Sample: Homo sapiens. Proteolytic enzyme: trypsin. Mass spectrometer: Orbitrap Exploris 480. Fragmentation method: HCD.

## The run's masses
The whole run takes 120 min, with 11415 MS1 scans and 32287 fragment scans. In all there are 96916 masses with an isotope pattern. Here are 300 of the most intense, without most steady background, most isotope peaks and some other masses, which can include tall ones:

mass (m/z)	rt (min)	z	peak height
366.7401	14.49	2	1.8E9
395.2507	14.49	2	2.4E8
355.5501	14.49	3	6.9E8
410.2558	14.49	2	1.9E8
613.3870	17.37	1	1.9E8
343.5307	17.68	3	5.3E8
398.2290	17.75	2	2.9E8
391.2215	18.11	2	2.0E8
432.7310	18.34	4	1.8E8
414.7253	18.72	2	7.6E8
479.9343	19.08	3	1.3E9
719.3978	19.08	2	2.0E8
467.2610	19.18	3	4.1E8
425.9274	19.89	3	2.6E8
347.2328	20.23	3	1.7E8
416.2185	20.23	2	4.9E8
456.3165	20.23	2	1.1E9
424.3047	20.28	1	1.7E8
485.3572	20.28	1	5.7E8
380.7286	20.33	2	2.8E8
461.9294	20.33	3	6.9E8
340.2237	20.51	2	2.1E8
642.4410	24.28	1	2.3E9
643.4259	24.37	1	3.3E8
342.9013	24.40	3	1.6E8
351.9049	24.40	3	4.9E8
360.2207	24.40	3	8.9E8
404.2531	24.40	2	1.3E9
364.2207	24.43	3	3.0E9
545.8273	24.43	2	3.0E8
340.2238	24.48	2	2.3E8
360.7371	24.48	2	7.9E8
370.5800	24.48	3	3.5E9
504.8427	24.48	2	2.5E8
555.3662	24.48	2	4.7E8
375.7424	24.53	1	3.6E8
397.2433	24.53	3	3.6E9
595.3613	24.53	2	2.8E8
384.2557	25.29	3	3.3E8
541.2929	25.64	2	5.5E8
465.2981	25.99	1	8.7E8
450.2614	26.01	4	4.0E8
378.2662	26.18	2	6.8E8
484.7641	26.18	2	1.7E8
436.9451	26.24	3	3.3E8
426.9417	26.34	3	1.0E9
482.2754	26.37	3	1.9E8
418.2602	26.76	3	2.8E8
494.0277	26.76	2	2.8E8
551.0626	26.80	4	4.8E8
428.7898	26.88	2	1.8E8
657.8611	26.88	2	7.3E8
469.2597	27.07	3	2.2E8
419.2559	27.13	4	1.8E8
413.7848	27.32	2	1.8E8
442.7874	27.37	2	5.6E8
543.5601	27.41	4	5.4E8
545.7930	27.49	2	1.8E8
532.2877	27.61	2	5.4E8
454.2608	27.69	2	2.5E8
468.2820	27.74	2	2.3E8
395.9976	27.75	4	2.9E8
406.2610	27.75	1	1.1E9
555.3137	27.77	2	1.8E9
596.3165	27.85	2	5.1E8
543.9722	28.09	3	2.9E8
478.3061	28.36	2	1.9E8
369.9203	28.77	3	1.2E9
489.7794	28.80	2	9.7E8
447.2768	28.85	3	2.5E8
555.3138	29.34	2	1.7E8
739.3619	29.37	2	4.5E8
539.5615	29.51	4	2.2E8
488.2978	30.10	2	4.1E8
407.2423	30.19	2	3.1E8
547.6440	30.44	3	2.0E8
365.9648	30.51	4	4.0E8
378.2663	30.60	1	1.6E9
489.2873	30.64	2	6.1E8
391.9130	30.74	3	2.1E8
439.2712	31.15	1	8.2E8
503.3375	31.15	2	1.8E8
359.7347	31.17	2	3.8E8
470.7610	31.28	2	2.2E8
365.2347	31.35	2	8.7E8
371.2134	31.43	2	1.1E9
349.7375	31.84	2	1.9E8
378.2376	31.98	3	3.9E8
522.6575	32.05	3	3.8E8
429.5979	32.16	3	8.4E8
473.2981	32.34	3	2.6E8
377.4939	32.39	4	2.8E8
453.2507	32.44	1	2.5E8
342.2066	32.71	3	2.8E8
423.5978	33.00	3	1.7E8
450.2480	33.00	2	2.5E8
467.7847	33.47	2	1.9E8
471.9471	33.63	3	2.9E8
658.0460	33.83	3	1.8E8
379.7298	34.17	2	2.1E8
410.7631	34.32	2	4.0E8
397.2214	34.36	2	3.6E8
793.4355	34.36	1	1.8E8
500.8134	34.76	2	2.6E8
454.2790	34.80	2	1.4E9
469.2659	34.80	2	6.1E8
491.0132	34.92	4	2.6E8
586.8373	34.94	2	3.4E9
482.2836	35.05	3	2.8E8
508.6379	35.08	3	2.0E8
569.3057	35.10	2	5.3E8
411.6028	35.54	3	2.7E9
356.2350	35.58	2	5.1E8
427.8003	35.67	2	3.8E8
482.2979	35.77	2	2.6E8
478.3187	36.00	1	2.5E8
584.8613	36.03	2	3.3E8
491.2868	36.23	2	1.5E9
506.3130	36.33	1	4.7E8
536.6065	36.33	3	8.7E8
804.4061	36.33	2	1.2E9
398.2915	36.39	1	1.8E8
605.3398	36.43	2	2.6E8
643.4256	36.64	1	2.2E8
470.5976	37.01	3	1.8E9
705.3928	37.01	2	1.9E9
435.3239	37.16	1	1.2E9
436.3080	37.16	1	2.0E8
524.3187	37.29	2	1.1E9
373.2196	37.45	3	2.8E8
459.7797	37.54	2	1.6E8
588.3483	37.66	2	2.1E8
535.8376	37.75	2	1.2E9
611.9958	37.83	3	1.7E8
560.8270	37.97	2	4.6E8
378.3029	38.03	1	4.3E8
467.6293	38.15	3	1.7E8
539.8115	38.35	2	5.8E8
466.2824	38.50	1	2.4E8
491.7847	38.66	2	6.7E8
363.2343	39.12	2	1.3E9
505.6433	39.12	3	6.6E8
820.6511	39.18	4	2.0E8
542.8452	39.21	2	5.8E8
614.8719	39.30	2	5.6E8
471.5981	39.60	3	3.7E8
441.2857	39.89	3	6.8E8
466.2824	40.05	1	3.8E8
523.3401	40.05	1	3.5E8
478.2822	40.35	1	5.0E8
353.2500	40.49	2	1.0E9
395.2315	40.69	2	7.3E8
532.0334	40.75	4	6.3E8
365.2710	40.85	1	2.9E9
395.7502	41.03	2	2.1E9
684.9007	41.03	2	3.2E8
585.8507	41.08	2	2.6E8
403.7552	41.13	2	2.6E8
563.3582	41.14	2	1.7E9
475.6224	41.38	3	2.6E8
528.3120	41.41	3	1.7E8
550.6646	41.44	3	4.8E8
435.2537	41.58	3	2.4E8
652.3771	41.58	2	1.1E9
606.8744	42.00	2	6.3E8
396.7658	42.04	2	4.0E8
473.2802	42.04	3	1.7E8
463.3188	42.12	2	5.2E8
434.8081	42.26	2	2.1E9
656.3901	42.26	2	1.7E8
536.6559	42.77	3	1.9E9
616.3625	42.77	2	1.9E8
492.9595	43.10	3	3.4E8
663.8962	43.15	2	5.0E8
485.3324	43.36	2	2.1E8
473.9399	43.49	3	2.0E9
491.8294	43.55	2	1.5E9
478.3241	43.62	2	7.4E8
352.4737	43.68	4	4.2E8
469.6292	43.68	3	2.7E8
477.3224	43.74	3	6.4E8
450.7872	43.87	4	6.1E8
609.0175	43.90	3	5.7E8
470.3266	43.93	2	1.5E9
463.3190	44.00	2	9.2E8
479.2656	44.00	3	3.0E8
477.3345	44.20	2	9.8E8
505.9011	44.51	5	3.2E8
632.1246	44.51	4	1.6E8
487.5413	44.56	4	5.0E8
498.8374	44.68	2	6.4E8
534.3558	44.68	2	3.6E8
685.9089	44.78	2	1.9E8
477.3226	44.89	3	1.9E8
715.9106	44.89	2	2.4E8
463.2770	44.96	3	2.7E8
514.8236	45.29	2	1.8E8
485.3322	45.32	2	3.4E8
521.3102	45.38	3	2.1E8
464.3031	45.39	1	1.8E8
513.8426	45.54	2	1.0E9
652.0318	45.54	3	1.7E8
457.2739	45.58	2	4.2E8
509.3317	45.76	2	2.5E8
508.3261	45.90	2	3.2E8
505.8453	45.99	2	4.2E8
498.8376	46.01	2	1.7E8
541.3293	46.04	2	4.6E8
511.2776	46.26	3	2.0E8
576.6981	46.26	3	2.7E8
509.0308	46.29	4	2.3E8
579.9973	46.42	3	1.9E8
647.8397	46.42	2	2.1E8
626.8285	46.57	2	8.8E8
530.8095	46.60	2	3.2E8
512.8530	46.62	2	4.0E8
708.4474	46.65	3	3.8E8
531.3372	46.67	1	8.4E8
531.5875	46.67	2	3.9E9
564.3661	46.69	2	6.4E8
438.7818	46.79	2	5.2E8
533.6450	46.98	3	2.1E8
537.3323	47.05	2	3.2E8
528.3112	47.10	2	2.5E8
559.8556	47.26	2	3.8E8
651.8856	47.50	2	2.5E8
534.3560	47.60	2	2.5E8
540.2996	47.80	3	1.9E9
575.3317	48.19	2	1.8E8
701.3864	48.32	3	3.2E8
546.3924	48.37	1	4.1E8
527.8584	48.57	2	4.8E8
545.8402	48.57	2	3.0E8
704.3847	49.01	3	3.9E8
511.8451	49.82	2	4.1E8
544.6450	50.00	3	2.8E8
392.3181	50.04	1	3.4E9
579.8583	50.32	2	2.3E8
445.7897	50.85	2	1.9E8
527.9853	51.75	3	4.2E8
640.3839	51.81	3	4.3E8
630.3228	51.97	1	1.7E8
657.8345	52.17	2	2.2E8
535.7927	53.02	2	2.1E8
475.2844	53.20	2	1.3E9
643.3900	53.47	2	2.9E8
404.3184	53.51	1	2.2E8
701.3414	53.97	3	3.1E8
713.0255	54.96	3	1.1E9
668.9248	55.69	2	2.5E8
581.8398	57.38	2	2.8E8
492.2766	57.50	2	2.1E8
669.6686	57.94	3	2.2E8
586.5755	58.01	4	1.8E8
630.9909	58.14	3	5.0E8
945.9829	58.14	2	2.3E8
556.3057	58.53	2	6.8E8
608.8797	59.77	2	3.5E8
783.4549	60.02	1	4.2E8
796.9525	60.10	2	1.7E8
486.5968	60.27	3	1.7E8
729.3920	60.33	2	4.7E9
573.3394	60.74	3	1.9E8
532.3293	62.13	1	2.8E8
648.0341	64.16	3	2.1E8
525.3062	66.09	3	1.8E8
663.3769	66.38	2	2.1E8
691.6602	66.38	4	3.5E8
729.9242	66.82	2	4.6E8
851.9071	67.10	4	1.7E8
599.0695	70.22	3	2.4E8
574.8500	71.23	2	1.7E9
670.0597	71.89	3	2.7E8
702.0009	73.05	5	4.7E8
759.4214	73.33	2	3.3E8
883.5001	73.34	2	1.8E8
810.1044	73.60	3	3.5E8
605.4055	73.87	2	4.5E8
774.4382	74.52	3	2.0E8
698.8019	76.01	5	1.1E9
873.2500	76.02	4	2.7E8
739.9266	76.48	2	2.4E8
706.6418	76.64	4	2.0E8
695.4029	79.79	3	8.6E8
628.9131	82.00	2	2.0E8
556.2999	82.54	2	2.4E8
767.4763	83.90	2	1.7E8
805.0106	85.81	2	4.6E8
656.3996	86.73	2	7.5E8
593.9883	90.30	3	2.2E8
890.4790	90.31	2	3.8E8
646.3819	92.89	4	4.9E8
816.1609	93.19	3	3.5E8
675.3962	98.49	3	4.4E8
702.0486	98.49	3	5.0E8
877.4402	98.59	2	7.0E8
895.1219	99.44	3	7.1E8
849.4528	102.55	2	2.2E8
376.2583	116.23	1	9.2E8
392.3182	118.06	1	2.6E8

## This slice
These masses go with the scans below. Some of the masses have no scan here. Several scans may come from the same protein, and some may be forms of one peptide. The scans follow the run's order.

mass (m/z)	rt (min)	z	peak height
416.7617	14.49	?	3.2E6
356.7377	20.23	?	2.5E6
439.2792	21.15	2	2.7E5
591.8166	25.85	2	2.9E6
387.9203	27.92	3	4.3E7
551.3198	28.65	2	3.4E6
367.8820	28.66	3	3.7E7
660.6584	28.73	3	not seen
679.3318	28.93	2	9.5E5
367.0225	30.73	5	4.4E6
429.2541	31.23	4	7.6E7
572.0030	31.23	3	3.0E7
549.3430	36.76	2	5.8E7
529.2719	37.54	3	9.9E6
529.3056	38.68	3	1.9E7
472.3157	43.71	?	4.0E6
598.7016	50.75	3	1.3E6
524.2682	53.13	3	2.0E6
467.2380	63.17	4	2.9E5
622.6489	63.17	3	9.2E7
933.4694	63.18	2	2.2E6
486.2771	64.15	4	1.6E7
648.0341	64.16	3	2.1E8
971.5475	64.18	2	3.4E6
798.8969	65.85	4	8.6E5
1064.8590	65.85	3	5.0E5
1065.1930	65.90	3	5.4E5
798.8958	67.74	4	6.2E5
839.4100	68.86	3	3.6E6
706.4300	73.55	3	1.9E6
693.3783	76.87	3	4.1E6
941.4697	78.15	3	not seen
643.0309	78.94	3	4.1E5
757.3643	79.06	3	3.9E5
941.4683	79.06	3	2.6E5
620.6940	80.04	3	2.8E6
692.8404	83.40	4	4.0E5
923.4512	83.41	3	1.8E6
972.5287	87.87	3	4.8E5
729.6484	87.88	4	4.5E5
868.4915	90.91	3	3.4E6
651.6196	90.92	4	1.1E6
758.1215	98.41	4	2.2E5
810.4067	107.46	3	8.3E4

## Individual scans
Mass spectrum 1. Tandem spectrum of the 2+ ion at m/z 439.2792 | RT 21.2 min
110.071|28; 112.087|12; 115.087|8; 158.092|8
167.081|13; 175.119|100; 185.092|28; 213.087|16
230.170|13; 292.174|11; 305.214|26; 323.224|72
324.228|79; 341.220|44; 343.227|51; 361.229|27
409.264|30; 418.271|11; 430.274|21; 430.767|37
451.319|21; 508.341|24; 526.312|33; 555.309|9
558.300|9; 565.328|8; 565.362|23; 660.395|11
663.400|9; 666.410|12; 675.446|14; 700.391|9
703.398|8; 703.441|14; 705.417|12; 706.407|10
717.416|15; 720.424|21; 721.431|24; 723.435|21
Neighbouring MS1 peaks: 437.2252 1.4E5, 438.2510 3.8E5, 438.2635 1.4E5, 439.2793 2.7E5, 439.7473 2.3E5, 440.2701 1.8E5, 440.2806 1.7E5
Identified fragments: none
Proposed peptides: none found

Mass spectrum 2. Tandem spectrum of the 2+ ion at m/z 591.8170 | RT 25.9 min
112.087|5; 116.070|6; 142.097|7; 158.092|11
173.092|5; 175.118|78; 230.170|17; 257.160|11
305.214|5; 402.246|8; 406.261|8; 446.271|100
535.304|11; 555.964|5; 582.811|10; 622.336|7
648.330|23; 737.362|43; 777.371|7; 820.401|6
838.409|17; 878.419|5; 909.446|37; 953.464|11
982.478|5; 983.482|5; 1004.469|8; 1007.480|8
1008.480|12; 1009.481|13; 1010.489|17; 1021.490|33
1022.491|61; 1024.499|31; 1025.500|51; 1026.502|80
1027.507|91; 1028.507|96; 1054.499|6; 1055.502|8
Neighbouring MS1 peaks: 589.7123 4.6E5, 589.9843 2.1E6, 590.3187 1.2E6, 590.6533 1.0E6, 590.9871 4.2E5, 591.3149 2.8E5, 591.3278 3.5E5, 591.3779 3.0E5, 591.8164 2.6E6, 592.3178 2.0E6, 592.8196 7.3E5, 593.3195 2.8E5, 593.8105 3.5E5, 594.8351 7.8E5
Identified fragments: 446.271 = y4, 175.118 = y1, 737.362 = b4, 909.446 = b6, 648.330 = y6, 838.409 = b5, 158.092 = y1-NH3, 257.160 = y2-NH3, 535.304 = b2, 582.811 = p-H2O++, 406.261 = b1, 777.371 = y7, 622.336 = b3, 820.401 = b5-H2O, 305.214 = tag ion, 112.087 = imm. R-NH3
Proposed peptides:
* (tmtpro)-TESDTAVR - 99%
Source protein: Rho-associated protein kinase 1 (ROCK1, Q13464)

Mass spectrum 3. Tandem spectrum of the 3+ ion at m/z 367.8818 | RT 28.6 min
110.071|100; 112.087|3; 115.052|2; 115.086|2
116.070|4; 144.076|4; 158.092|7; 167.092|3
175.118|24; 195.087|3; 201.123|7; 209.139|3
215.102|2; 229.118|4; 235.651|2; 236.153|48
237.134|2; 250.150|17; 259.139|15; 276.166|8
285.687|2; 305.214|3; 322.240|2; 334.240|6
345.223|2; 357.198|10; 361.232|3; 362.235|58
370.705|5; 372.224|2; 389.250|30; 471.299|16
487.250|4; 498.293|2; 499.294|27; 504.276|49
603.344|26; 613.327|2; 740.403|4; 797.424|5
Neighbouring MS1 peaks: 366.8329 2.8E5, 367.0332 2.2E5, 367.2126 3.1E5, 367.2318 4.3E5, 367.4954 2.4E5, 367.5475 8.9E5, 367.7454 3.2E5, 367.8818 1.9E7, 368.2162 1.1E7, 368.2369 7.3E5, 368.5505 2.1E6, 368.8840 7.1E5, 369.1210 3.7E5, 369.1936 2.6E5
Identified fragments: 110.071 = imm. H, 362.235 = b1, 504.276 = y4, 389.250 = y3, 499.294 = b2, 603.344 = y5, 175.118 = y1, 250.150 = b2++, 471.299 = a2, 259.139 = y2-NH3, 357.198 = b4++, 276.166 = y2, 158.092 = y1-NH3, 201.123 = N(deam)I-CO internal, 334.240 = a1, 370.705 = y6++, 740.403 = y6, 487.250 = y4-NH3, 229.118 = N(deam)I internal, 305.214 = tag ion, 209.139 = HV-CO internal, 112.087 = imm. R-NH3, 215.102 = VN(deam) internal, 372.224 = y3-NH3, 237.134 = HV internal
Proposed peptides:
* (tmtpro)-GHVN(deam)ITR - 99%
Source protein: Prothrombin (F2, P00734)

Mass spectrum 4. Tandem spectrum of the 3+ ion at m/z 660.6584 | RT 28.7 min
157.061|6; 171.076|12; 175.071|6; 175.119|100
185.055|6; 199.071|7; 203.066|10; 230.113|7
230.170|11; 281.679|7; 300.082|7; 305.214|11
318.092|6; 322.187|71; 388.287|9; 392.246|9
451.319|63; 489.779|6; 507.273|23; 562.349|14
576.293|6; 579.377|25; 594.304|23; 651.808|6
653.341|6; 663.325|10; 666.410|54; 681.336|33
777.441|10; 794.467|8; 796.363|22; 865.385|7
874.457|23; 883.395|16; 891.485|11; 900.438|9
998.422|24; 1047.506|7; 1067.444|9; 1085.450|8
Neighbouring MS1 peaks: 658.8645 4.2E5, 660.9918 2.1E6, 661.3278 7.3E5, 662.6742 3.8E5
Identified fragments: 451.319 = y1, 666.410 = y3, 681.336 = b4, 579.377 = y2, 998.422 = b7, 507.273 = b2, 594.304 = b3, 796.363 = b5, 883.395 = b6, 562.349 = y2-NH3, 305.214 = tag ion, 777.441 = y4-NH3, 663.325 = b4-H2O, 203.066 = DS internal, 392.246 = b1, 1067.444 = b8-H2O, 794.467 = y4, 1085.450 = b8, 230.113 = TQ internal, 300.082 = N(deam)SD-H2O internal, 865.385 = b6-H2O, 281.679 = y2-NH3++, 653.341 = a4, 157.061 = SS-H2O internal, 185.055 = DS-H2O internal, 175.071 = SS internal, 318.092 = N(deam)SD internal, 576.293 = b3-H2O
Proposed peptides:
* (tmtpro)-SDSSN(deam)SDSTQSQK(tmtpro) - 99%
Source protein: Secreted frizzled-related protein 3 (FRZB, Q92765)

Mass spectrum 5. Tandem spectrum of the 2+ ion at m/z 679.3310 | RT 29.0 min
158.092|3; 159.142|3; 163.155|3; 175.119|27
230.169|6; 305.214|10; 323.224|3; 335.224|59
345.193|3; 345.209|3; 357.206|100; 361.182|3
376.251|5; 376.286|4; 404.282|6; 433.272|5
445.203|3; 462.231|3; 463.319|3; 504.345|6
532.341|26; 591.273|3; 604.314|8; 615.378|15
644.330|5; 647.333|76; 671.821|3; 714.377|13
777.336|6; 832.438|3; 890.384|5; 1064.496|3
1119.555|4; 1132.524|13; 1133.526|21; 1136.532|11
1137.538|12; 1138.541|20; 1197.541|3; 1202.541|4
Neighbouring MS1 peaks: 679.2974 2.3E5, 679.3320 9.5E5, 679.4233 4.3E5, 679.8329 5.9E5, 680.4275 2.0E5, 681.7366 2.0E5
Identified fragments: 647.333 = p-CH4SO++, 175.119 = y1, 305.214 = tag ion, 404.282 = b1, 890.384 = y8-CH4SO, 1119.555 = b8-CH4SO, 376.286 = a1, 462.231 = y4, 158.092 = y1-NH3, 463.319 = a2, 591.273 = y5, 361.182 = y3, 445.203 = y4-NH3, 832.438 = b5-CH4SO
Proposed peptides:
* (tmtpro)-VSM(ox)EETADR - 90%
Source protein: E3 ubiquitin-protein ligase RNF213 (RNF213, Q63HN8)

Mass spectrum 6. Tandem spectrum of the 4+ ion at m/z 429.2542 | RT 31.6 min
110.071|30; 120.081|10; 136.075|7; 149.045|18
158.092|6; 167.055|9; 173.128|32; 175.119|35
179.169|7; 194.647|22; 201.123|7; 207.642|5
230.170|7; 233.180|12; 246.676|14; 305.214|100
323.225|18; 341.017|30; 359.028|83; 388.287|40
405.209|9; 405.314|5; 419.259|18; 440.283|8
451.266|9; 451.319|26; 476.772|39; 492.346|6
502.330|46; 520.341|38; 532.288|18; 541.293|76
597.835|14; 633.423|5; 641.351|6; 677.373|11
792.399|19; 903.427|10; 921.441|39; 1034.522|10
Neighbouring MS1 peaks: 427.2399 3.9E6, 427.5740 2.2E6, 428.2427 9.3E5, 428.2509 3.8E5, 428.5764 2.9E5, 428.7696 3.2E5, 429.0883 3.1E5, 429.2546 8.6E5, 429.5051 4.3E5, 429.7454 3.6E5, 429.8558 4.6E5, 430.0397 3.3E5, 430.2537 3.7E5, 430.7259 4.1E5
Identified fragments: 305.214 = tag ion, 541.293 = y6++, 502.330 = b2-H2O, 476.772 = y5++, 520.341 = b2, 175.119 = y1, 532.288 = y6-H2O++, 419.259 = y4++, 597.835 = y7++, 677.373 = EDK(tmtpro) internal, 405.209 = y3, 158.092 = y1-NH3, 492.346 = a2, 641.351 = y8++, 633.423 = b3, 405.314 = a1
Proposed peptides:
* K(tmtpro)SLEDK(tmtpro)TER - 98%
Source protein: Prothrombin (F2, P00734)

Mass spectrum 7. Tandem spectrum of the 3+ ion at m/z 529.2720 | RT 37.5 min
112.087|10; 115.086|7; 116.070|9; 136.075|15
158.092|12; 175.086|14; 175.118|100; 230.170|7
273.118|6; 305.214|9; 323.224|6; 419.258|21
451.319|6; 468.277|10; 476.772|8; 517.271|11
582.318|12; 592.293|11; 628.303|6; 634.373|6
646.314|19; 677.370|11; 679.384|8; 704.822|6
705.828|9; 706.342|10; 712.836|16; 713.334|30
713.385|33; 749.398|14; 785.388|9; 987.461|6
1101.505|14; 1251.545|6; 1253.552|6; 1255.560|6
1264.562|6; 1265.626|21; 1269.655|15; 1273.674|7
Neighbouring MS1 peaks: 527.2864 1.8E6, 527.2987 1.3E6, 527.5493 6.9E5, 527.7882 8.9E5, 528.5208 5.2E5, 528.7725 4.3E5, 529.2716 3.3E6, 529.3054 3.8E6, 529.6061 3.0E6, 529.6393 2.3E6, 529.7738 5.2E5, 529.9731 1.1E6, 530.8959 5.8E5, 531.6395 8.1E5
Identified fragments: 175.118 = y1, 646.314 = y5, 136.075 = imm. Y, 1101.505 = y8-NH3, 158.092 = y1-NH3, 582.318 = b2, 592.293 = b6++, 517.271 = y4, 706.342 = b8++, 468.277 = b1, 112.087 = imm. R-NH3, 305.214 = tag ion, 785.388 = y6-NH3, 273.118 = y2-NH3, 628.303 = y5-H2O, 987.461 = y7-NH3
Proposed peptides:
* (tmtpro)-YNW(ox)RENLDR - 75%
* other - 25%
Source protein: Prothrombin (F2, P00734), if the peptide is right

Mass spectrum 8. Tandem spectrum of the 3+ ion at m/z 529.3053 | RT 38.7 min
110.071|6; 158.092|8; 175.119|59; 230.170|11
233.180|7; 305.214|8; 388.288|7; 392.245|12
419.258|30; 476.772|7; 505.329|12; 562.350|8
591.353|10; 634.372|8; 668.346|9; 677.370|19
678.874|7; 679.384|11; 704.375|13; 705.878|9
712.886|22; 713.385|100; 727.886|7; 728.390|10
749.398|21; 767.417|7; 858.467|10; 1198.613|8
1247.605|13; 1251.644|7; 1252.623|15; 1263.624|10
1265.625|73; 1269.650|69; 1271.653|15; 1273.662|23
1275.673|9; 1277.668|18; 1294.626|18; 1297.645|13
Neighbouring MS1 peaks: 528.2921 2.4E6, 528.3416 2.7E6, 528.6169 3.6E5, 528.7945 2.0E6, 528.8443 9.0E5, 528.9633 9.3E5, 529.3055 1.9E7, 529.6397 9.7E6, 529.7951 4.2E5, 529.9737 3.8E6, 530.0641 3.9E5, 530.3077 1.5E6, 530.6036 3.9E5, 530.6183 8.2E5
Relative to scan 6, the neutral mass is about 128.09 Da lighter. Recurring here: scan 6's y1, y4++ and y5++. Shifted by that mass: scan 6's b2 to 392.245 (b1 here), b3 to 505.329 (b2 here).
Identified fragments: 175.119 = y1, 419.258 = y4++, 749.398 = b4, 392.245 = b1, 505.329 = b2, 591.353 = b5++, 305.214 = tag ion, 634.372 = b3, 158.092 = y1-NH3, 476.772 = y5++
Proposed peptides:
* (tmtpro)-SLEDK(tmtpro)TER - 99%
Source protein: Prothrombin (F2, P00734)

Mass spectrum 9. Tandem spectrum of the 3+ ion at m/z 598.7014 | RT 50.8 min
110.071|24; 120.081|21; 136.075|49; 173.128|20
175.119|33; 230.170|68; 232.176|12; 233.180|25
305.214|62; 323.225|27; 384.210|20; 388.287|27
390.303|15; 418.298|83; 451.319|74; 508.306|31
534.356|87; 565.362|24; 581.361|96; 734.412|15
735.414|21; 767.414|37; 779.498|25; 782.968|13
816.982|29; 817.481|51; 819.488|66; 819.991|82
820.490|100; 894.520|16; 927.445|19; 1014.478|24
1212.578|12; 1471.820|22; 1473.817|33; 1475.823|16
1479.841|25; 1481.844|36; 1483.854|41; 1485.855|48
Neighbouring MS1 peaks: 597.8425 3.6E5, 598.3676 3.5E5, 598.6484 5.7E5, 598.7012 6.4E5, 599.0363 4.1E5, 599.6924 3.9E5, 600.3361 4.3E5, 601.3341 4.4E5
Identified fragments: 451.319 = y1, 305.214 = tag ion, 136.075 = imm. Y, 508.306 = b3++, 779.498 = y4, 565.362 = y2, 894.520 = y5
Proposed peptides:
* (tmtpro)-YK(tmtpro)DTINK(tmtpro) - 90%
Source protein: Rho-associated protein kinase 1 (ROCK1, Q13464)

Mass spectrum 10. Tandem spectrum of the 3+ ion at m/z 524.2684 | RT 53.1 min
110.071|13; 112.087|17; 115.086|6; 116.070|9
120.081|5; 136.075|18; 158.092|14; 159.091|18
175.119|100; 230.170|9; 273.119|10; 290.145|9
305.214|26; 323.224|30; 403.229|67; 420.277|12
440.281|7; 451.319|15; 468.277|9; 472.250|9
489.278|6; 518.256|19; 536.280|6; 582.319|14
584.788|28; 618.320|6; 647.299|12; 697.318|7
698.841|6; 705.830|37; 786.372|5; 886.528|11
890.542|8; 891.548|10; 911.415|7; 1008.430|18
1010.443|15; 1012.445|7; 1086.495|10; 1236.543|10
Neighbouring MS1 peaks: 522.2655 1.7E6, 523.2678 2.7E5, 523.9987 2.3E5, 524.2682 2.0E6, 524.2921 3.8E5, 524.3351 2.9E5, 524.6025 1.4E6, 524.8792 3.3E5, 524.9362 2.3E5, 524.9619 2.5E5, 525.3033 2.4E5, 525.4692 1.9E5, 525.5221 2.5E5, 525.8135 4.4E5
Identified fragments: 175.119 = y1, 403.229 = y3, 584.788 = b6++, 305.214 = tag ion, 518.256 = y4, 159.091 = imm. W, 136.075 = imm. Y, 112.087 = imm. R-NH3, 158.092 = y1-NH3, 582.319 = b2, 647.299 = y5, 273.119 = y2-NH3, 1086.495 = y8-NH3, 468.277 = b1, 290.145 = y2, 440.281 = a1, 698.841 = b8++, 786.372 = y6-NH3
Proposed peptides:
* (tmtpro)-YNWREN(deam)LDR - 99%
Source protein: Prothrombin (F2, P00734)

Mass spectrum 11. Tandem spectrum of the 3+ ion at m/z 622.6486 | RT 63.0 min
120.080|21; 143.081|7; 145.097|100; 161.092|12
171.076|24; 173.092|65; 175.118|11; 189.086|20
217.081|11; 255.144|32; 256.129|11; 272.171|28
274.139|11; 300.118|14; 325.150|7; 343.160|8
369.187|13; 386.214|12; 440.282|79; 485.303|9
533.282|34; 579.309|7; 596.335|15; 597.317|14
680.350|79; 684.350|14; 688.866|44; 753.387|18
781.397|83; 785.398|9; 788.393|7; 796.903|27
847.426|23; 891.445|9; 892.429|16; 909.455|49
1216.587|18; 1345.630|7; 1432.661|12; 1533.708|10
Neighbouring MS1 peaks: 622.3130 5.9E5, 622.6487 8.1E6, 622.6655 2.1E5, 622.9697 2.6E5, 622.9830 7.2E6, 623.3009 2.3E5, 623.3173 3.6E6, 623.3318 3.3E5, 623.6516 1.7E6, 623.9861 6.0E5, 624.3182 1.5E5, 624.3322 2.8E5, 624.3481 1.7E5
Identified fragments: 781.397 = y6, 680.350 = y5, 909.455 = y7, 533.282 = y4, 255.144 = y2-NH3, 272.171 = y2, 120.080 = imm. F, 892.429 = y7-NH3, 369.187 = y3-NH3, 386.214 = y3, 175.118 = y1, 891.445 = y7-H2O
Proposed peptides:
* (tmtpro)-TATSEYQTFFNPR - 99%
Source protein: Prothrombin (F2, P00734)

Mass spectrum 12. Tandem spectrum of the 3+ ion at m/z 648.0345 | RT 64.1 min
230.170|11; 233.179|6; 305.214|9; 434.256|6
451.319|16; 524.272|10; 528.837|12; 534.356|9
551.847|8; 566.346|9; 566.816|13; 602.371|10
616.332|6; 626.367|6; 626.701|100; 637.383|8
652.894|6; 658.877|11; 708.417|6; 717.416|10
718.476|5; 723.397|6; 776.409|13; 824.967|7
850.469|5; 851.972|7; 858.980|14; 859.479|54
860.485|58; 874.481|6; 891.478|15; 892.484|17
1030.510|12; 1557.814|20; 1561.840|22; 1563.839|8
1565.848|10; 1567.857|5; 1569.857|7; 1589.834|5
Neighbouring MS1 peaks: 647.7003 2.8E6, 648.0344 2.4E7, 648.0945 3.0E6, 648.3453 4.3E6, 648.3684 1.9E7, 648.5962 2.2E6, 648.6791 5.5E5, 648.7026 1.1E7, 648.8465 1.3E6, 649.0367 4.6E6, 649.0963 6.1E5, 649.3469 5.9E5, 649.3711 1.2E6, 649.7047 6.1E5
Identified fragments: 626.701 = p-CH4SO+++, 451.319 = y1, 776.409 = b4, 1030.510 = b6-NH3, 524.272 = b6++, 534.356 = y2-CH4SO, 305.214 = tag ion, 616.332 = b8++, 434.256 = b1, 718.476 = y4-CH4SO
Proposed peptides:
* (tmtpro)-ENLDRDIALM(ox)K(tmtpro) - 90%
Source protein: Prothrombin (F2, P00734)

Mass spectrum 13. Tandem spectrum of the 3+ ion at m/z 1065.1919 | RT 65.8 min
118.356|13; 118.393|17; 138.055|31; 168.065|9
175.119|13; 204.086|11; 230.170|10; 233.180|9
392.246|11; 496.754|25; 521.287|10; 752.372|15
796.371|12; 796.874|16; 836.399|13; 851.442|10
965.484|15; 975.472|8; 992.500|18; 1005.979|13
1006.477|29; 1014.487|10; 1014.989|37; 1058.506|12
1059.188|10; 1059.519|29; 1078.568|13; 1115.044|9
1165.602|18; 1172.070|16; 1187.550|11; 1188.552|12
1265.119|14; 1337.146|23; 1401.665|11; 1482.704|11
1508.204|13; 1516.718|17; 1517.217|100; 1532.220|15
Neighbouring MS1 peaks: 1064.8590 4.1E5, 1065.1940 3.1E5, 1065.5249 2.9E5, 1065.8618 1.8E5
Identified fragments: 1014.989 = y17++ M+1, 1006.477 = y17-NH3++ M+1, 1059.519 = p-NH3+++ M+1, 496.754 = y8++, 992.500 = y8, 1165.602 = b9, 796.874 = y13++ M+1, 752.372 = b5, 965.484 = b7, 836.399 = y7, 1005.979 = y17-NH3++, 175.119 = y1, 1078.568 = b8, 1188.552 = y10-NH3 M+1, 796.371 = y13++, 392.246 = b1, 1187.550 = y10-NH3, 1014.487 = y17++, 1059.188 = p-NH3+++, 521.287 = b2, 851.442 = b6, 975.472 = y8-NH3
Proposed peptides:
* (tmtpro)-SEGSSVNLSPPLEQC(cam)VPDRGQQYQGR at M+1 - 80%
* (tmtpro)-SEGSSVNLSPPLEQ(deam)C(cam)VPDRGQQYQGR - 5%
* other - 15%
The 1 Da shift has two readings: isotope or deamidation.
Source protein: Prothrombin (F2, P00734)

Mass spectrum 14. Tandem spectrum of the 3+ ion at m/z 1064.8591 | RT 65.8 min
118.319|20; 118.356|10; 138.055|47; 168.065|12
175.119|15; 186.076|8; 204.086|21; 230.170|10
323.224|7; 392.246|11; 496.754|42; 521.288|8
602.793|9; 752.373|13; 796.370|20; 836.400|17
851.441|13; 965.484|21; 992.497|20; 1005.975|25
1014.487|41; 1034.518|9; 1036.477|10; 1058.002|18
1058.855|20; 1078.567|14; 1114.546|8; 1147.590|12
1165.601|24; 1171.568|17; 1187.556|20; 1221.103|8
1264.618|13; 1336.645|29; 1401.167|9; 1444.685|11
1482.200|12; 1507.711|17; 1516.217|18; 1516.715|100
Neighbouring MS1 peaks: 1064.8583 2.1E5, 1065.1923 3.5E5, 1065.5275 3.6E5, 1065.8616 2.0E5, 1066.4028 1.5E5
Identified fragments: 496.754 = y8++, 1014.487 = y17++, 1336.645 = y24++, 1005.975 = y17-NH3++, 1165.601 = b9, 965.484 = b7, 1187.556 = y10-NH3, 796.370 = y13++, 1058.855 = p-H2O+++, 992.497 = y8, 1058.002 = y18++, 836.400 = y7, 1171.568 = y20++, 175.119 = y1, 1078.567 = b8, 851.441 = b6, 752.373 = b5, 1264.618 = y22++, 1147.590 = b9-H2O, 392.246 = b1, 1401.167 = y25++, 602.793 = y10++, 1221.103 = y21++, 521.288 = b2, 1114.546 = y19++
Proposed peptides:
* (tmtpro)-SEGSSVNLSPPLEQC(cam)VPDRGQQYQGR - 99%
Source protein: Prothrombin (F2, P00734)

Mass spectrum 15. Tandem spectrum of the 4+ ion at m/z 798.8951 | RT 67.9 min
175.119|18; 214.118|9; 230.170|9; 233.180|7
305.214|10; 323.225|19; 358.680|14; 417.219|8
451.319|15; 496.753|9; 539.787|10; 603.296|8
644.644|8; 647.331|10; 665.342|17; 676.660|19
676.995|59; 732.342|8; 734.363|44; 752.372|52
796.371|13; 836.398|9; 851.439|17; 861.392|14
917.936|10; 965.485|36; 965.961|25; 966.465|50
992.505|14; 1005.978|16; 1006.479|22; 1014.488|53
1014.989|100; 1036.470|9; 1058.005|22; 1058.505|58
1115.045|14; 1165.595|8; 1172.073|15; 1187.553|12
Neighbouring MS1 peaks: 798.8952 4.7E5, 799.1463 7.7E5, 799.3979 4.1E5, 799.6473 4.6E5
Same neutral mass as scan 14, in a different charge state, but 2 min later. The peaks in common include that scan's b9, y1, y7, y8, y8++, y13++, y17++ and y18++.
Identified fragments: 1014.989 = y17++ M+1, 1014.488 = y17++, 752.372 = b5, 966.465 = y16++ M+1, 734.363 = b5-H2O, 965.485 = b7, 965.961 = y16++, 1058.005 = y18++, 1006.479 = y17-NH3++ M+1, 676.660 = y17+++, 175.119 = y1, 851.439 = b6, 665.342 = b4, 1005.978 = y17-NH3++, 992.505 = y8, 796.371 = y13++, 1187.553 = y10-NH3, 647.331 = b4-H2O, 305.214 = tag ion, 836.398 = y7, 214.118 = VN internal, 496.753 = y8++, 732.342 = y12++, 1165.595 = b9
Proposed peptides:
* (tmtpro)-SEGSSVNLSPPLEQC(cam)VPDRGQQYQGR - 90%
Source protein: Prothrombin (F2, P00734)

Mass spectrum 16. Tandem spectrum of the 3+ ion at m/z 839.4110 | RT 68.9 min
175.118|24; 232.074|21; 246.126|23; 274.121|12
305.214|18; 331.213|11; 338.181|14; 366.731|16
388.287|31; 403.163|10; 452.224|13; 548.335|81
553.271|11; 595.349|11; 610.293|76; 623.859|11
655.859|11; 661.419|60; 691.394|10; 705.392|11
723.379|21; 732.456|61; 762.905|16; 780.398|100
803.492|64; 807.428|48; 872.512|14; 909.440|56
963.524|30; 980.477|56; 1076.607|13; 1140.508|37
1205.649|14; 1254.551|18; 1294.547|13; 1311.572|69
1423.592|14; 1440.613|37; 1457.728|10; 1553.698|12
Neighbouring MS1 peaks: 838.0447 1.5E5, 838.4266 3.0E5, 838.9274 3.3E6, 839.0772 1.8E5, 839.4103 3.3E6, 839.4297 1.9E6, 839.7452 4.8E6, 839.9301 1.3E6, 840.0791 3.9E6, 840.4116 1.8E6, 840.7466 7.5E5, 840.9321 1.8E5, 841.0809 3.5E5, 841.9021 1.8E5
Identified fragments: 780.398 = y7, 548.335 = b2, 610.293 = y5, 1311.572 = y12, 803.492 = b5, 732.456 = b4, 661.419 = b3, 980.477 = y9, 909.440 = y8, 1140.508 = y10, 1440.613 = y13, 963.524 = b6, 175.118 = y1, 246.126 = C(cam)L-CO internal, 723.379 = y6, 232.074 = AC(cam) internal, 1254.551 = y11, 305.214 = tag ion, 366.731 = b4++, 338.181 = y2, 1205.649 = b8, 1423.592 = y13-NH3, 1294.547 = y12-NH3, 1076.607 = b7, 452.224 = y3, 274.121 = C(cam)L internal, 1553.698 = y14, 553.271 = y4, 331.213 = b3++, 403.163 = C(cam)LE internal
Proposed peptides:
* DK(tmtpro)LAAC(cam)LEGNC(cam)AEGLGTNYR - 75%
* K(tmtpro)DLAAC(cam)LEGNC(cam)AEGLGTNYR - 20%
These differ by one swap of neighbours.
Source protein: Prothrombin (F2, P00734), if the peptide is right

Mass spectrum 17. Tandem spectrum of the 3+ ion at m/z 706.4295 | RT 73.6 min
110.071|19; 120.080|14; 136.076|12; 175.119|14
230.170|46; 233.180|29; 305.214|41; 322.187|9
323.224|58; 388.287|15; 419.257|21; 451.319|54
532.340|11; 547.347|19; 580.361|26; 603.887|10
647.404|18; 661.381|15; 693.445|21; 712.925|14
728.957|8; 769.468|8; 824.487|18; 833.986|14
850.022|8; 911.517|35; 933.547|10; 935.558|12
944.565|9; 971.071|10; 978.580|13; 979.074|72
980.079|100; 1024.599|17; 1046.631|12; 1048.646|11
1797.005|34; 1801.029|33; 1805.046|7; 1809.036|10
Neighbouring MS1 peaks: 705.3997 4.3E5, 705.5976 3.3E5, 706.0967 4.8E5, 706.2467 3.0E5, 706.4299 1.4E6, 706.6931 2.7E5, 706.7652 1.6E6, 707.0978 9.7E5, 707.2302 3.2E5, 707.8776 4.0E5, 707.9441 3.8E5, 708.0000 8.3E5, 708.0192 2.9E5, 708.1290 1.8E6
Identified fragments: 451.319 = y1, 305.214 = tag ion, 911.517 = y5, 580.361 = y2, 419.257 = b1, 693.445 = y3, 547.347 = b4++, 824.487 = y4, 647.404 = b6++, 1024.599 = y6, 661.381 = b3, 833.986 = b9++, 712.925 = b7++, 532.340 = b2, 603.887 = b5++, 769.468 = b8++, 728.957 = y7++, 850.022 = y9++
Proposed peptides:
* (tmtpro)-NIEK(tmtpro)ISMLEK(tmtpro) - 99%
Source protein: Prothrombin (F2, P00734)

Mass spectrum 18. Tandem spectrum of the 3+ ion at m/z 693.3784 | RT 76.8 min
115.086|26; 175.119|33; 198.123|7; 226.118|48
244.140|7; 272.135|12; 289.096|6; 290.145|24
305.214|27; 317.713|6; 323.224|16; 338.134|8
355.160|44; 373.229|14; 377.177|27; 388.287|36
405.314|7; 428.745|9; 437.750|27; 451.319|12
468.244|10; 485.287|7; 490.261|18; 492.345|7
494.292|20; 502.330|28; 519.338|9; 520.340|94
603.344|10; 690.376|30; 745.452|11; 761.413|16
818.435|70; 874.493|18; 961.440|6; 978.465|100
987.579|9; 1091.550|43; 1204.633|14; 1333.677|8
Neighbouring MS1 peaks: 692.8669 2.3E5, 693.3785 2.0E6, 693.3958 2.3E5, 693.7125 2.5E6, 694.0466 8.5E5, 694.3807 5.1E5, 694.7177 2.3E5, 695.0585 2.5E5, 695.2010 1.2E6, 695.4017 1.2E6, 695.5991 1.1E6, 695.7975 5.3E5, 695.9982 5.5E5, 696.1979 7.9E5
Identified fragments: 978.465 = y9, 520.340 = b2, 818.435 = y8, 226.118 = PQ internal, 355.160 = PQE internal, 1091.550 = y10, 175.119 = y1, 690.376 = y6, 502.330 = b2-H2O, 377.177 = y3, 305.214 = tag ion, 437.750 = b5++, 290.145 = y2, 494.292 = b6++, 874.493 = b5, 490.261 = y4, 761.413 = y7, 1204.633 = y11, 373.229 = b4++, 272.135 = y2-H2O, 745.452 = b4, 603.344 = y5, 468.244 = PQEL internal, 428.745 = b5-H2O++, 987.579 = b6, 1333.677 = y12, 492.345 = a2, 198.123 = PQ-CO internal, 485.287 = b6-H2O++, 405.314 = a1, 961.440 = y9-NH3, 289.096 = C(cam)GA internal
Proposed peptides:
* K(tmtpro)SPQELLC(cam)GASLISDR - 65%
* (tmtpro)-KSPQELLC(cam)GASLISDR - 30%
The peaks do not settle the modification site.
Source protein: Prothrombin (F2, P00734)

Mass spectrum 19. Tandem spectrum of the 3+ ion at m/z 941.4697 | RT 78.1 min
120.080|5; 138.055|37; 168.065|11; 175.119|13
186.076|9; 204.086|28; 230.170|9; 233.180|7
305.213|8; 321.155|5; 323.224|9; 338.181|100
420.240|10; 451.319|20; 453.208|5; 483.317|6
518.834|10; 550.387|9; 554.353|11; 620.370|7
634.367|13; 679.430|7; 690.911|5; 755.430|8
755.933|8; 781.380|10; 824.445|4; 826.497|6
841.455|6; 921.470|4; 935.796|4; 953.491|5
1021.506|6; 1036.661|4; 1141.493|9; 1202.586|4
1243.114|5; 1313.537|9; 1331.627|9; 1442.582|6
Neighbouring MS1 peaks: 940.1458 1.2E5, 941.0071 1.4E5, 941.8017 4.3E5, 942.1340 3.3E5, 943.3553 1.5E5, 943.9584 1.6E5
Identified fragments: 338.181 = y2, 175.119 = y1, 634.367 = b6++, 554.353 = b5++, 518.834 = b4++, 420.240 = b1, 781.380 = y7, 1313.537 = y12, 1141.493 = y10, 755.933 = b8++ M+1, 755.430 = b8++, 305.213 = tag ion, 1021.506 = b13++, 483.317 = b3++, 841.455 = b10++, 1442.582 = y13, 453.208 = y3, 690.911 = b7++, 321.155 = y2-NH3, 1243.114 = b18++, 921.470 = b11++, 1036.661 = b4, 935.796 = p-NH3+++
Proposed peptides:
* (tmtpro)-DK(tmtpro)LAAC(cam)LEGN(deam)C(cam)AEGLGTN(deam)YR - 95%
Source protein: Prothrombin (F2, P00734)

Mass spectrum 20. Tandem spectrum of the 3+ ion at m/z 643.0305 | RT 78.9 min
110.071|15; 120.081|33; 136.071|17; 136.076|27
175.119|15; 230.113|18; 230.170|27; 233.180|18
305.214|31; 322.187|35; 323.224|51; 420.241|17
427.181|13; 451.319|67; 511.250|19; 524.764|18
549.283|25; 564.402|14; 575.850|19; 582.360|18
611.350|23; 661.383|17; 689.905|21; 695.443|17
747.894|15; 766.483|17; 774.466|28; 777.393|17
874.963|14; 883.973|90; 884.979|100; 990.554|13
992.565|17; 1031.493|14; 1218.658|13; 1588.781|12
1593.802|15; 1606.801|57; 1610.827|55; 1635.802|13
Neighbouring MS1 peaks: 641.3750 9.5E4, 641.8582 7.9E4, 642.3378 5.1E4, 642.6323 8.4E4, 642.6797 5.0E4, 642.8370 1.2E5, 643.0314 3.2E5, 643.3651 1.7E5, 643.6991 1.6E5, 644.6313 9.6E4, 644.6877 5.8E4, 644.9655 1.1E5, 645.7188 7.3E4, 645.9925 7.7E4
Identified fragments: 451.319 = y1, 305.214 = tag ion, 549.283 = b2, 689.905 = y9++, 575.850 = y7++, 524.764 = b6++, 582.360 = y2, 777.393 = b4, 766.483 = y4, 695.443 = y3, 1031.493 = b6-NH3
Proposed peptides:
* (tmtpro)-EN(deam)LDRDIALMK(tmtpro) - 95%
Source protein: Prothrombin (F2, P00734)

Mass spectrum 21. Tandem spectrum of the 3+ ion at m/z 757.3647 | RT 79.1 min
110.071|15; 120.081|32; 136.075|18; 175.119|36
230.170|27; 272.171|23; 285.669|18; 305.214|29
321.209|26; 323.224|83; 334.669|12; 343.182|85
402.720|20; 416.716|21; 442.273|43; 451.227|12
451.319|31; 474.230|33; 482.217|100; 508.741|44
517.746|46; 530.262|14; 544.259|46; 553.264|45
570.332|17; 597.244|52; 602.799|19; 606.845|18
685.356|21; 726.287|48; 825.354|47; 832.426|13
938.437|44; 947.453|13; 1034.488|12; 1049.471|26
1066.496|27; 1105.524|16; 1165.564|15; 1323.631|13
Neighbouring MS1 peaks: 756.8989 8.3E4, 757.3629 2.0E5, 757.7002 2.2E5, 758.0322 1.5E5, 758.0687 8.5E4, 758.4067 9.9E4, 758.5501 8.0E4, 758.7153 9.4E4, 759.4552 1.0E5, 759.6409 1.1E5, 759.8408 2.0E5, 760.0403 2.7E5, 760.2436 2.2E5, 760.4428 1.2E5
Identified fragments: 482.217 = y3, 343.182 = b3++, 597.244 = y4, 726.287 = y5, 825.354 = y6, 517.746 = b6++, 544.259 = b7-H2O++, 553.264 = b7++, 938.437 = y7, 508.741 = b6-H2O++, 442.273 = b1, 175.119 = y1, 474.230 = b5++, 120.081 = imm. F, 305.214 = tag ion, 1066.496 = y8, 1049.471 = y8-NH3, 416.716 = b4++, 685.356 = b3, 602.799 = b8++, 285.669 = b2++, 570.332 = b2, 1105.524 = b7, 1165.564 = y9, 110.071 = imm. H, 832.426 = b4, 947.453 = b5, 1323.631 = y11, 1034.488 = b6, 334.669 = b3-NH3++
Proposed peptides:
* (tmtpro)-HQDFN(deam)SAVQLVEN(deam)FC(cam)R - 99%
Source protein: Prothrombin (F2, P00734)

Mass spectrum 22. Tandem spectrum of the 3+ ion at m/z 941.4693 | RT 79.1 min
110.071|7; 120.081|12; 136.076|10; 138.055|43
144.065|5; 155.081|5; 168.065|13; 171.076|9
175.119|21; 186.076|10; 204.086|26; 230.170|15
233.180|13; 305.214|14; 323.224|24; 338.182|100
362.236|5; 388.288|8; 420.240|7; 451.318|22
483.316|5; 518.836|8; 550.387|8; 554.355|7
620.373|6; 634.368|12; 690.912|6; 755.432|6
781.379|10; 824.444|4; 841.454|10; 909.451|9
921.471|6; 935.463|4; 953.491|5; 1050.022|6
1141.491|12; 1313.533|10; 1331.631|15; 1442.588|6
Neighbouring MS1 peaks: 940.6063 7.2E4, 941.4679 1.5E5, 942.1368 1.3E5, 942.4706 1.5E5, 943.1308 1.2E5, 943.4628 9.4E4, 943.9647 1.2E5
The same precursor as scan 19. Shared peaks include scan 19's b10++, b11++, y1, y2, y7, y10, y12 and y13.
Identified fragments: 338.182 = y2, 175.119 = y1, 305.214 = tag ion, 634.368 = b6++, 1141.491 = y10, 841.454 = b10++, 781.379 = y7, 136.076 = imm. Y, 1313.533 = y12, 518.836 = b4++, 420.240 = b1, 554.355 = b5++, 1050.022 = b14++, 921.471 = b11++, 755.432 = b8++, 690.912 = b7++, 1442.588 = y13, 483.316 = b3++, 935.463 = p-H2O+++
Proposed peptides:
* (tmtpro)-DK(tmtpro)LAAC(cam)LEGN(deam)C(cam)AEGLGTN(deam)YR - 98%
Source protein: Prothrombin (F2, P00734)

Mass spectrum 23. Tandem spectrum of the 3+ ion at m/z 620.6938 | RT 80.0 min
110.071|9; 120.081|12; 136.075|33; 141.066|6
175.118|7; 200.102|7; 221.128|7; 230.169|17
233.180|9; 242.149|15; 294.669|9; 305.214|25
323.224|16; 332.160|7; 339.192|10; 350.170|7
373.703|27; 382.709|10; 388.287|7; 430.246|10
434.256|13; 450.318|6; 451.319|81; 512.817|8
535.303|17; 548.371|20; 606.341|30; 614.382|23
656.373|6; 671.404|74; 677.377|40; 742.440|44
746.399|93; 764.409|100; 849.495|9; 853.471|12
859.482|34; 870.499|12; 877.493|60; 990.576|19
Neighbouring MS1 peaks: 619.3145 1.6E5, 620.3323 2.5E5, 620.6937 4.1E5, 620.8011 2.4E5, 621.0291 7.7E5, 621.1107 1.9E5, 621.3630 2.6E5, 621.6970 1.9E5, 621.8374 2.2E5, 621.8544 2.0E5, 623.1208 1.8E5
Identified fragments: 764.409 = b5, 746.399 = b5-H2O, 451.319 = y1, 671.404 = y3, 877.493 = b6, 742.440 = y4, 677.377 = b4, 859.482 = b6-H2O, 136.075 = imm. Y, 606.341 = b3, 305.214 = tag ion, 614.382 = y2, 990.576 = b7, 535.303 = b2, 242.149 = LQ internal, 434.256 = b1, 853.471 = y5-NH3, 870.499 = y5, 849.495 = a6, 200.102 = QA internal
Proposed peptides:
* (tmtpro)-ETAASLLQAGYK(tmtpro) - 99%
Source protein: Prothrombin (F2, P00734)

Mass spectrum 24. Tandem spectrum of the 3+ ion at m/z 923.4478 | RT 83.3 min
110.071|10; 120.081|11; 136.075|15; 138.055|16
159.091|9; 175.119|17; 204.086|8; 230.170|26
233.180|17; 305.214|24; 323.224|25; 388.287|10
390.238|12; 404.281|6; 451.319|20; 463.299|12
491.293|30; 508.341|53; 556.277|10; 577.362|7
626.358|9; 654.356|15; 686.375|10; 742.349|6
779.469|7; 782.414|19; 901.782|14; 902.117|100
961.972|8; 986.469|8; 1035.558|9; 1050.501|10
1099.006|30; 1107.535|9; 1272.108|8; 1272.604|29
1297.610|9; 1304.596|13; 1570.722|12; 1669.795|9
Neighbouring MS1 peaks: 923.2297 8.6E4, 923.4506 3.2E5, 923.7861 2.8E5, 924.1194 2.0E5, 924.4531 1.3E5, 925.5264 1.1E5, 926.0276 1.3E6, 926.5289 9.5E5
Identified fragments: 902.117 = p-CH4SO+++, 508.341 = y2, 491.293 = b1, 305.214 = tag ion, 451.319 = y1, 782.414 = b3, 136.075 = imm. Y, 654.356 = b2, 1570.722 = y11, 390.238 = y4++, 463.299 = a1, 556.277 = y7++, 1669.795 = y12, 626.358 = a2, 1297.610 = y9, 1035.558 = b6-CH4SO, 159.091 = imm. W, 986.469 = b5, 779.469 = y4, 742.349 = y10++
Proposed peptides:
* (tmtpro)-WYQM(ox)GIVSWGEGC(cam)DRDGK(tmtpro) - 99%
Source protein: Prothrombin (F2, P00734)

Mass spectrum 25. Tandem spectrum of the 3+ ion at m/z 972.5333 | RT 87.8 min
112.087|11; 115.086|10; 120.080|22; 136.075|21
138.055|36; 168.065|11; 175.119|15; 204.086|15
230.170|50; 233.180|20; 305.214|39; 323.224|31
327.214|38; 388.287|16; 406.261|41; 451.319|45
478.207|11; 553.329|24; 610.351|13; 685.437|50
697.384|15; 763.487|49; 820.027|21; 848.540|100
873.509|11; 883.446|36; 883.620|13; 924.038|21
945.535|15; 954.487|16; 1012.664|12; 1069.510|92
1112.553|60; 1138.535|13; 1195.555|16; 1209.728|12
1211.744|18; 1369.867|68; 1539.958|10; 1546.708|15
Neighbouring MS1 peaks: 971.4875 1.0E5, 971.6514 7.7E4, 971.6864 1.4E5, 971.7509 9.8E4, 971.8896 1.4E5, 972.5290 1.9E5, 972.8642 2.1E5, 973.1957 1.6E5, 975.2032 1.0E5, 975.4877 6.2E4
Identified fragments: 848.540 = y9++, 1069.510 = b8, 1369.867 = y6, 685.437 = y6++, 763.487 = y7++, 451.319 = y1, 406.261 = b1, 305.214 = tag ion, 327.214 = GLR internal, 883.446 = b6, 553.329 = b2, 120.080 = imm. F, 820.027 = y8++, 924.038 = y10++, 954.487 = b7, 1546.708 = b12, 697.384 = b4, 883.620 = y2, 610.351 = b3, 1012.664 = y3, 112.087 = imm. R-NH3, 478.207 = C(triox)GLR internal
Proposed peptides:
* (tmtpro)-TFGSGEADC(triox)GLRPLFEK(tmtpro)K(tmtpro) - 90%
Source protein: Prothrombin (F2, P00734)

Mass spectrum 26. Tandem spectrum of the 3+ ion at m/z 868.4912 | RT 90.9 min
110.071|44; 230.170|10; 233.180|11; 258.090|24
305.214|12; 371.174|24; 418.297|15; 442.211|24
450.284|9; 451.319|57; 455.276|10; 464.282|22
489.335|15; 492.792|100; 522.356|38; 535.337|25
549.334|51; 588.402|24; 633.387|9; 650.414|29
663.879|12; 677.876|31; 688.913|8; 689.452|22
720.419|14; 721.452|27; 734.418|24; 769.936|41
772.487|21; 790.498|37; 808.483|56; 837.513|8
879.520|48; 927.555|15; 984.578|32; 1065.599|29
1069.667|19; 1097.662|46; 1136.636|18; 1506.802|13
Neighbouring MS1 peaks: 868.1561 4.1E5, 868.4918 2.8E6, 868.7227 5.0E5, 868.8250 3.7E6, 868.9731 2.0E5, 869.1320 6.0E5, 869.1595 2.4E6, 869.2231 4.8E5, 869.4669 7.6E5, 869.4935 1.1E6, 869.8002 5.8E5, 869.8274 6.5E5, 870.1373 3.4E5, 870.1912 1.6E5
Identified fragments: 492.792 = b7++, 451.319 = y1, 808.483 = y5, 549.334 = b8++, 879.520 = y6, 1097.662 = b8, 110.071 = imm. H, 769.936 = b12++, 522.356 = y2, 790.498 = b5, 984.578 = b7, 677.876 = b10++, 1065.599 = y7, 650.414 = y3, 721.452 = y4, 371.174 = LPC(cam) internal, 258.090 = PC(cam) internal, 588.402 = b3, 442.211 = PC(cam)LA internal, 734.418 = b11++, 689.452 = b4, 464.282 = b6++, 772.487 = b5-H2O, 1069.667 = a8, 1136.636 = y8, 489.335 = b2, 418.297 = b1, 927.555 = b6, 1506.802 = y11, 305.214 = tag ion, 455.276 = b6-H2O++, 633.387 = y3-NH3
Proposed peptides:
* (tmtpro)-LAVTTHGLPC(cam)LAWASAQAK(tmtpro) - 99%
Source protein: Prothrombin (F2, P00734)

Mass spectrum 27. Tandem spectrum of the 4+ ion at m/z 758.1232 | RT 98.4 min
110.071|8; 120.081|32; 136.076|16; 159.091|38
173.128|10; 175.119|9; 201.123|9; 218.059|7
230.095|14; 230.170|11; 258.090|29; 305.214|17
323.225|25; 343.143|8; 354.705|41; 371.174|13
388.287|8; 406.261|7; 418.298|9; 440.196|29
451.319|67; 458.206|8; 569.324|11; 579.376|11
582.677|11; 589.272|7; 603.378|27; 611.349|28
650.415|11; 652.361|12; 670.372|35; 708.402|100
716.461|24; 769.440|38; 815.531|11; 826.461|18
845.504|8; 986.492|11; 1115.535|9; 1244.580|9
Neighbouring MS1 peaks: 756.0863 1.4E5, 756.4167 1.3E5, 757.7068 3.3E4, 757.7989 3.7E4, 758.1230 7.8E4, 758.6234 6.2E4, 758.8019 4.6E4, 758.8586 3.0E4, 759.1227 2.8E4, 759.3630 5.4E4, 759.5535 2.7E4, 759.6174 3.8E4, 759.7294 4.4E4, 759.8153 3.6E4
Identified fragments: 708.402 = y3, 451.319 = y1, 354.705 = y3++, 769.440 = b4, 670.372 = b3, 120.081 = imm. F, 258.090 = PC(cam) internal, 611.349 = y2, 826.461 = b5, 305.214 = tag ion, 136.076 = imm. Y, 230.095 = PC(cam)-CO internal, 371.174 = PC(cam)L internal, 652.361 = b3-H2O, 986.492 = b6, 569.324 = b2, 173.128 = TV-CO internal, 1115.535 = b7, 1244.580 = b8, 201.123 = TV internal, 458.206 = PC(cam)LS internal, 218.059 = GC(cam) internal, 406.261 = b1
Proposed peptides:
* (tmtpro)-TYTVGC(cam)EEC(cam)TVFPC(cam)LSIPC(cam)K(tmtpro) - 99%
Source protein: Metalloproteinase inhibitor 1 (TIMP1, P01033)

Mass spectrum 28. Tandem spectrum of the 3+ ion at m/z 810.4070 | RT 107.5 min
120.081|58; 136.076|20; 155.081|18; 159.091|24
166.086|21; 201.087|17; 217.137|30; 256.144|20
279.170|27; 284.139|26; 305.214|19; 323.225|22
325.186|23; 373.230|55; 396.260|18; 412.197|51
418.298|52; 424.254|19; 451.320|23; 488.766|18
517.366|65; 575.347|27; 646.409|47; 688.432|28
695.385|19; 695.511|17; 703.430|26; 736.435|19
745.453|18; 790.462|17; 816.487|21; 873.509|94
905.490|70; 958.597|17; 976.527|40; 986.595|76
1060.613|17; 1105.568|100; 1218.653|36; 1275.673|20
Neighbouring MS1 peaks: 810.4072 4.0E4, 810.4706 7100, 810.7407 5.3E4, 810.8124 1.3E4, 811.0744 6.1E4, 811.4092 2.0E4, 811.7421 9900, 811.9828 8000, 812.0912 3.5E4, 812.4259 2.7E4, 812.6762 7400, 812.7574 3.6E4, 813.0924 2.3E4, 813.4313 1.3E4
Identified fragments: 1105.568 = b8, 905.490 = b6, 517.366 = b2, 120.081 = imm. F, 418.298 = b1, 412.197 = PWQ internal, 646.409 = b3, 976.527 = b7, 1218.653 = b9, 279.170 = y2, 284.139 = PW internal, 703.430 = b4, 159.091 = imm. W, 166.086 = y1, 256.144 = PW-CO internal, 1275.673 = b10, 305.214 = tag ion, 790.462 = b5, 201.087 = AE internal
Proposed peptides:
* (tmtpro)-IVEGSDAEIGM(ox)SPWQVMLF - 45%
* (tmtpro)-IVEGSDAEIGMSPWQVM(ox)LF - 25%
* (tmtpro)-IVEGSDAEIGMSP(ox)WQVMLF - 15%
* (tmtpro)-IVEGSDAEIGMSPW(ox)QVMLF - 10%
The peaks do not settle the modification site.
Source protein: Prothrombin (F2, P00734)

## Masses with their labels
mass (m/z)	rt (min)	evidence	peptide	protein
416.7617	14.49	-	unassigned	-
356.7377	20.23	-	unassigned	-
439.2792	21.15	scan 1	unassigned	-
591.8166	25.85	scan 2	(tmtpro)-TESDTAVR	ROCK1
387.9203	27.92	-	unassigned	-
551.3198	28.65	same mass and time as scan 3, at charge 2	(tmtpro)-GHVN(deam)ITR	F2
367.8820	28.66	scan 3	(tmtpro)-GHVN(deam)ITR	F2
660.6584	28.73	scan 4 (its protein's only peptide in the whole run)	(tmtpro)-SDSSN(deam)SDSTQSQK(tmtpro)	FRZB (rests on one peptide)
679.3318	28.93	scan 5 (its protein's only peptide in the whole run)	(tmtpro)-VSM(ox)EETADR	RNF213 (rests on one peptide)
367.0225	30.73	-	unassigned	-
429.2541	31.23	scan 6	K(tmtpro)SLEDK(tmtpro)TER	F2
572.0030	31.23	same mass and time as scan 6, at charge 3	K(tmtpro)SLEDK(tmtpro)TER	F2
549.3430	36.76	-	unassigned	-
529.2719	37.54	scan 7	(tmtpro)-YNW(ox)RENLDR (uncertain)	F2, if the peptide is right
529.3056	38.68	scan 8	(tmtpro)-SLEDK(tmtpro)TER	F2
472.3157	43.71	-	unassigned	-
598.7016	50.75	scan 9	(tmtpro)-YK(tmtpro)DTINK(tmtpro)	ROCK1
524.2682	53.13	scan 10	(tmtpro)-YNWREN(deam)LDR	F2
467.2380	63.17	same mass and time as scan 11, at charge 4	(tmtpro)-TATSEYQTFFNPR	F2
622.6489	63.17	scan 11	(tmtpro)-TATSEYQTFFNPR	F2
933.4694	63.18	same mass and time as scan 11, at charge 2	(tmtpro)-TATSEYQTFFNPR	F2
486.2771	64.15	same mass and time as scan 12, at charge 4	(tmtpro)-ENLDRDIALM(ox)K(tmtpro)	F2
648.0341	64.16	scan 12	(tmtpro)-ENLDRDIALM(ox)K(tmtpro)	F2
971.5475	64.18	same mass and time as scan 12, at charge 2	(tmtpro)-ENLDRDIALM(ox)K(tmtpro)	F2
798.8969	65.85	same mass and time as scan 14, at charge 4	(tmtpro)-SEGSSVNLSPPLEQC(cam)VPDRGQQYQGR	F2
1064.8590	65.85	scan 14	(tmtpro)-SEGSSVNLSPPLEQC(cam)VPDRGQQYQGR	F2
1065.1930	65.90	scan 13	(tmtpro)-SEGSSVNLSPPLEQC(cam)VPDRGQQYQGR at M+1 (uncertain)	F2
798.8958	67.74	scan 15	(tmtpro)-SEGSSVNLSPPLEQC(cam)VPDRGQQYQGR	F2
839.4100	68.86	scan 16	DK(tmtpro)LAAC(cam)LEGNC(cam)AEGLGTNYR (uncertain)	F2, if the peptide is right
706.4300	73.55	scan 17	(tmtpro)-NIEK(tmtpro)ISMLEK(tmtpro)	F2
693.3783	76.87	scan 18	K(tmtpro)SPQELLC(cam)GASLISDR (site uncertain)	F2
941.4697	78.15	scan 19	(tmtpro)-DK(tmtpro)LAAC(cam)LEGN(deam)C(cam)AEGLGTN(deam)YR	F2
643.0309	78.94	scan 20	(tmtpro)-EN(deam)LDRDIALMK(tmtpro)	F2
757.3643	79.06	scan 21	(tmtpro)-HQDFN(deam)SAVQLVEN(deam)FC(cam)R	F2
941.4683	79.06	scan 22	(tmtpro)-DK(tmtpro)LAAC(cam)LEGN(deam)C(cam)AEGLGTN(deam)YR	F2
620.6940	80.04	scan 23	(tmtpro)-ETAASLLQAGYK(tmtpro)	F2
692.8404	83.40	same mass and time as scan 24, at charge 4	(tmtpro)-WYQM(ox)GIVSWGEGC(cam)DRDGK(tmtpro)	F2
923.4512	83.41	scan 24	(tmtpro)-WYQM(ox)GIVSWGEGC(cam)DRDGK(tmtpro)	F2
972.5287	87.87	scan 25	(tmtpro)-TFGSGEADC(triox)GLRPLFEK(tmtpro)K(tmtpro)	F2
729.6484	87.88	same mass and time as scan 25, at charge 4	(tmtpro)-TFGSGEADC(triox)GLRPLFEK(tmtpro)K(tmtpro)	F2
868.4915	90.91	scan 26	(tmtpro)-LAVTTHGLPC(cam)LAWASAQAK(tmtpro)	F2
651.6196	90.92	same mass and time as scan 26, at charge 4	(tmtpro)-LAVTTHGLPC(cam)LAWASAQAK(tmtpro)	F2
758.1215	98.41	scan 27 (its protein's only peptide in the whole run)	(tmtpro)-TYTVGC(cam)EEC(cam)TVFPC(cam)LSIPC(cam)K(tmtpro)	TIMP1 (rests on one peptide)
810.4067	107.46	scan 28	(tmtpro)-IVEGSDAEIGM(ox)SPWQVMLF (site uncertain)	F2

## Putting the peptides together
- Scans 2 and 9: 2 peptides of Rho-associated protein kinase 1 (ROCK1, Q13464). These scans cover residues 59-65 and 556-563 of its 1354 residues.
- Scans 3, 6, 8, 10, 11, 12, 13, 14, 15, 17, 18, 19, 20, 21, 22, 23, 24, 25, 26 and 28: 16 peptides of Prothrombin (F2, P00734). These scans cover residues 98-124, 199-243, 248-263, 315-353, 364-382, 384-399, 437-446, 453-467, 487-498 and 582-599 of its 622 residues. Scans 7 and 16 may belong here too.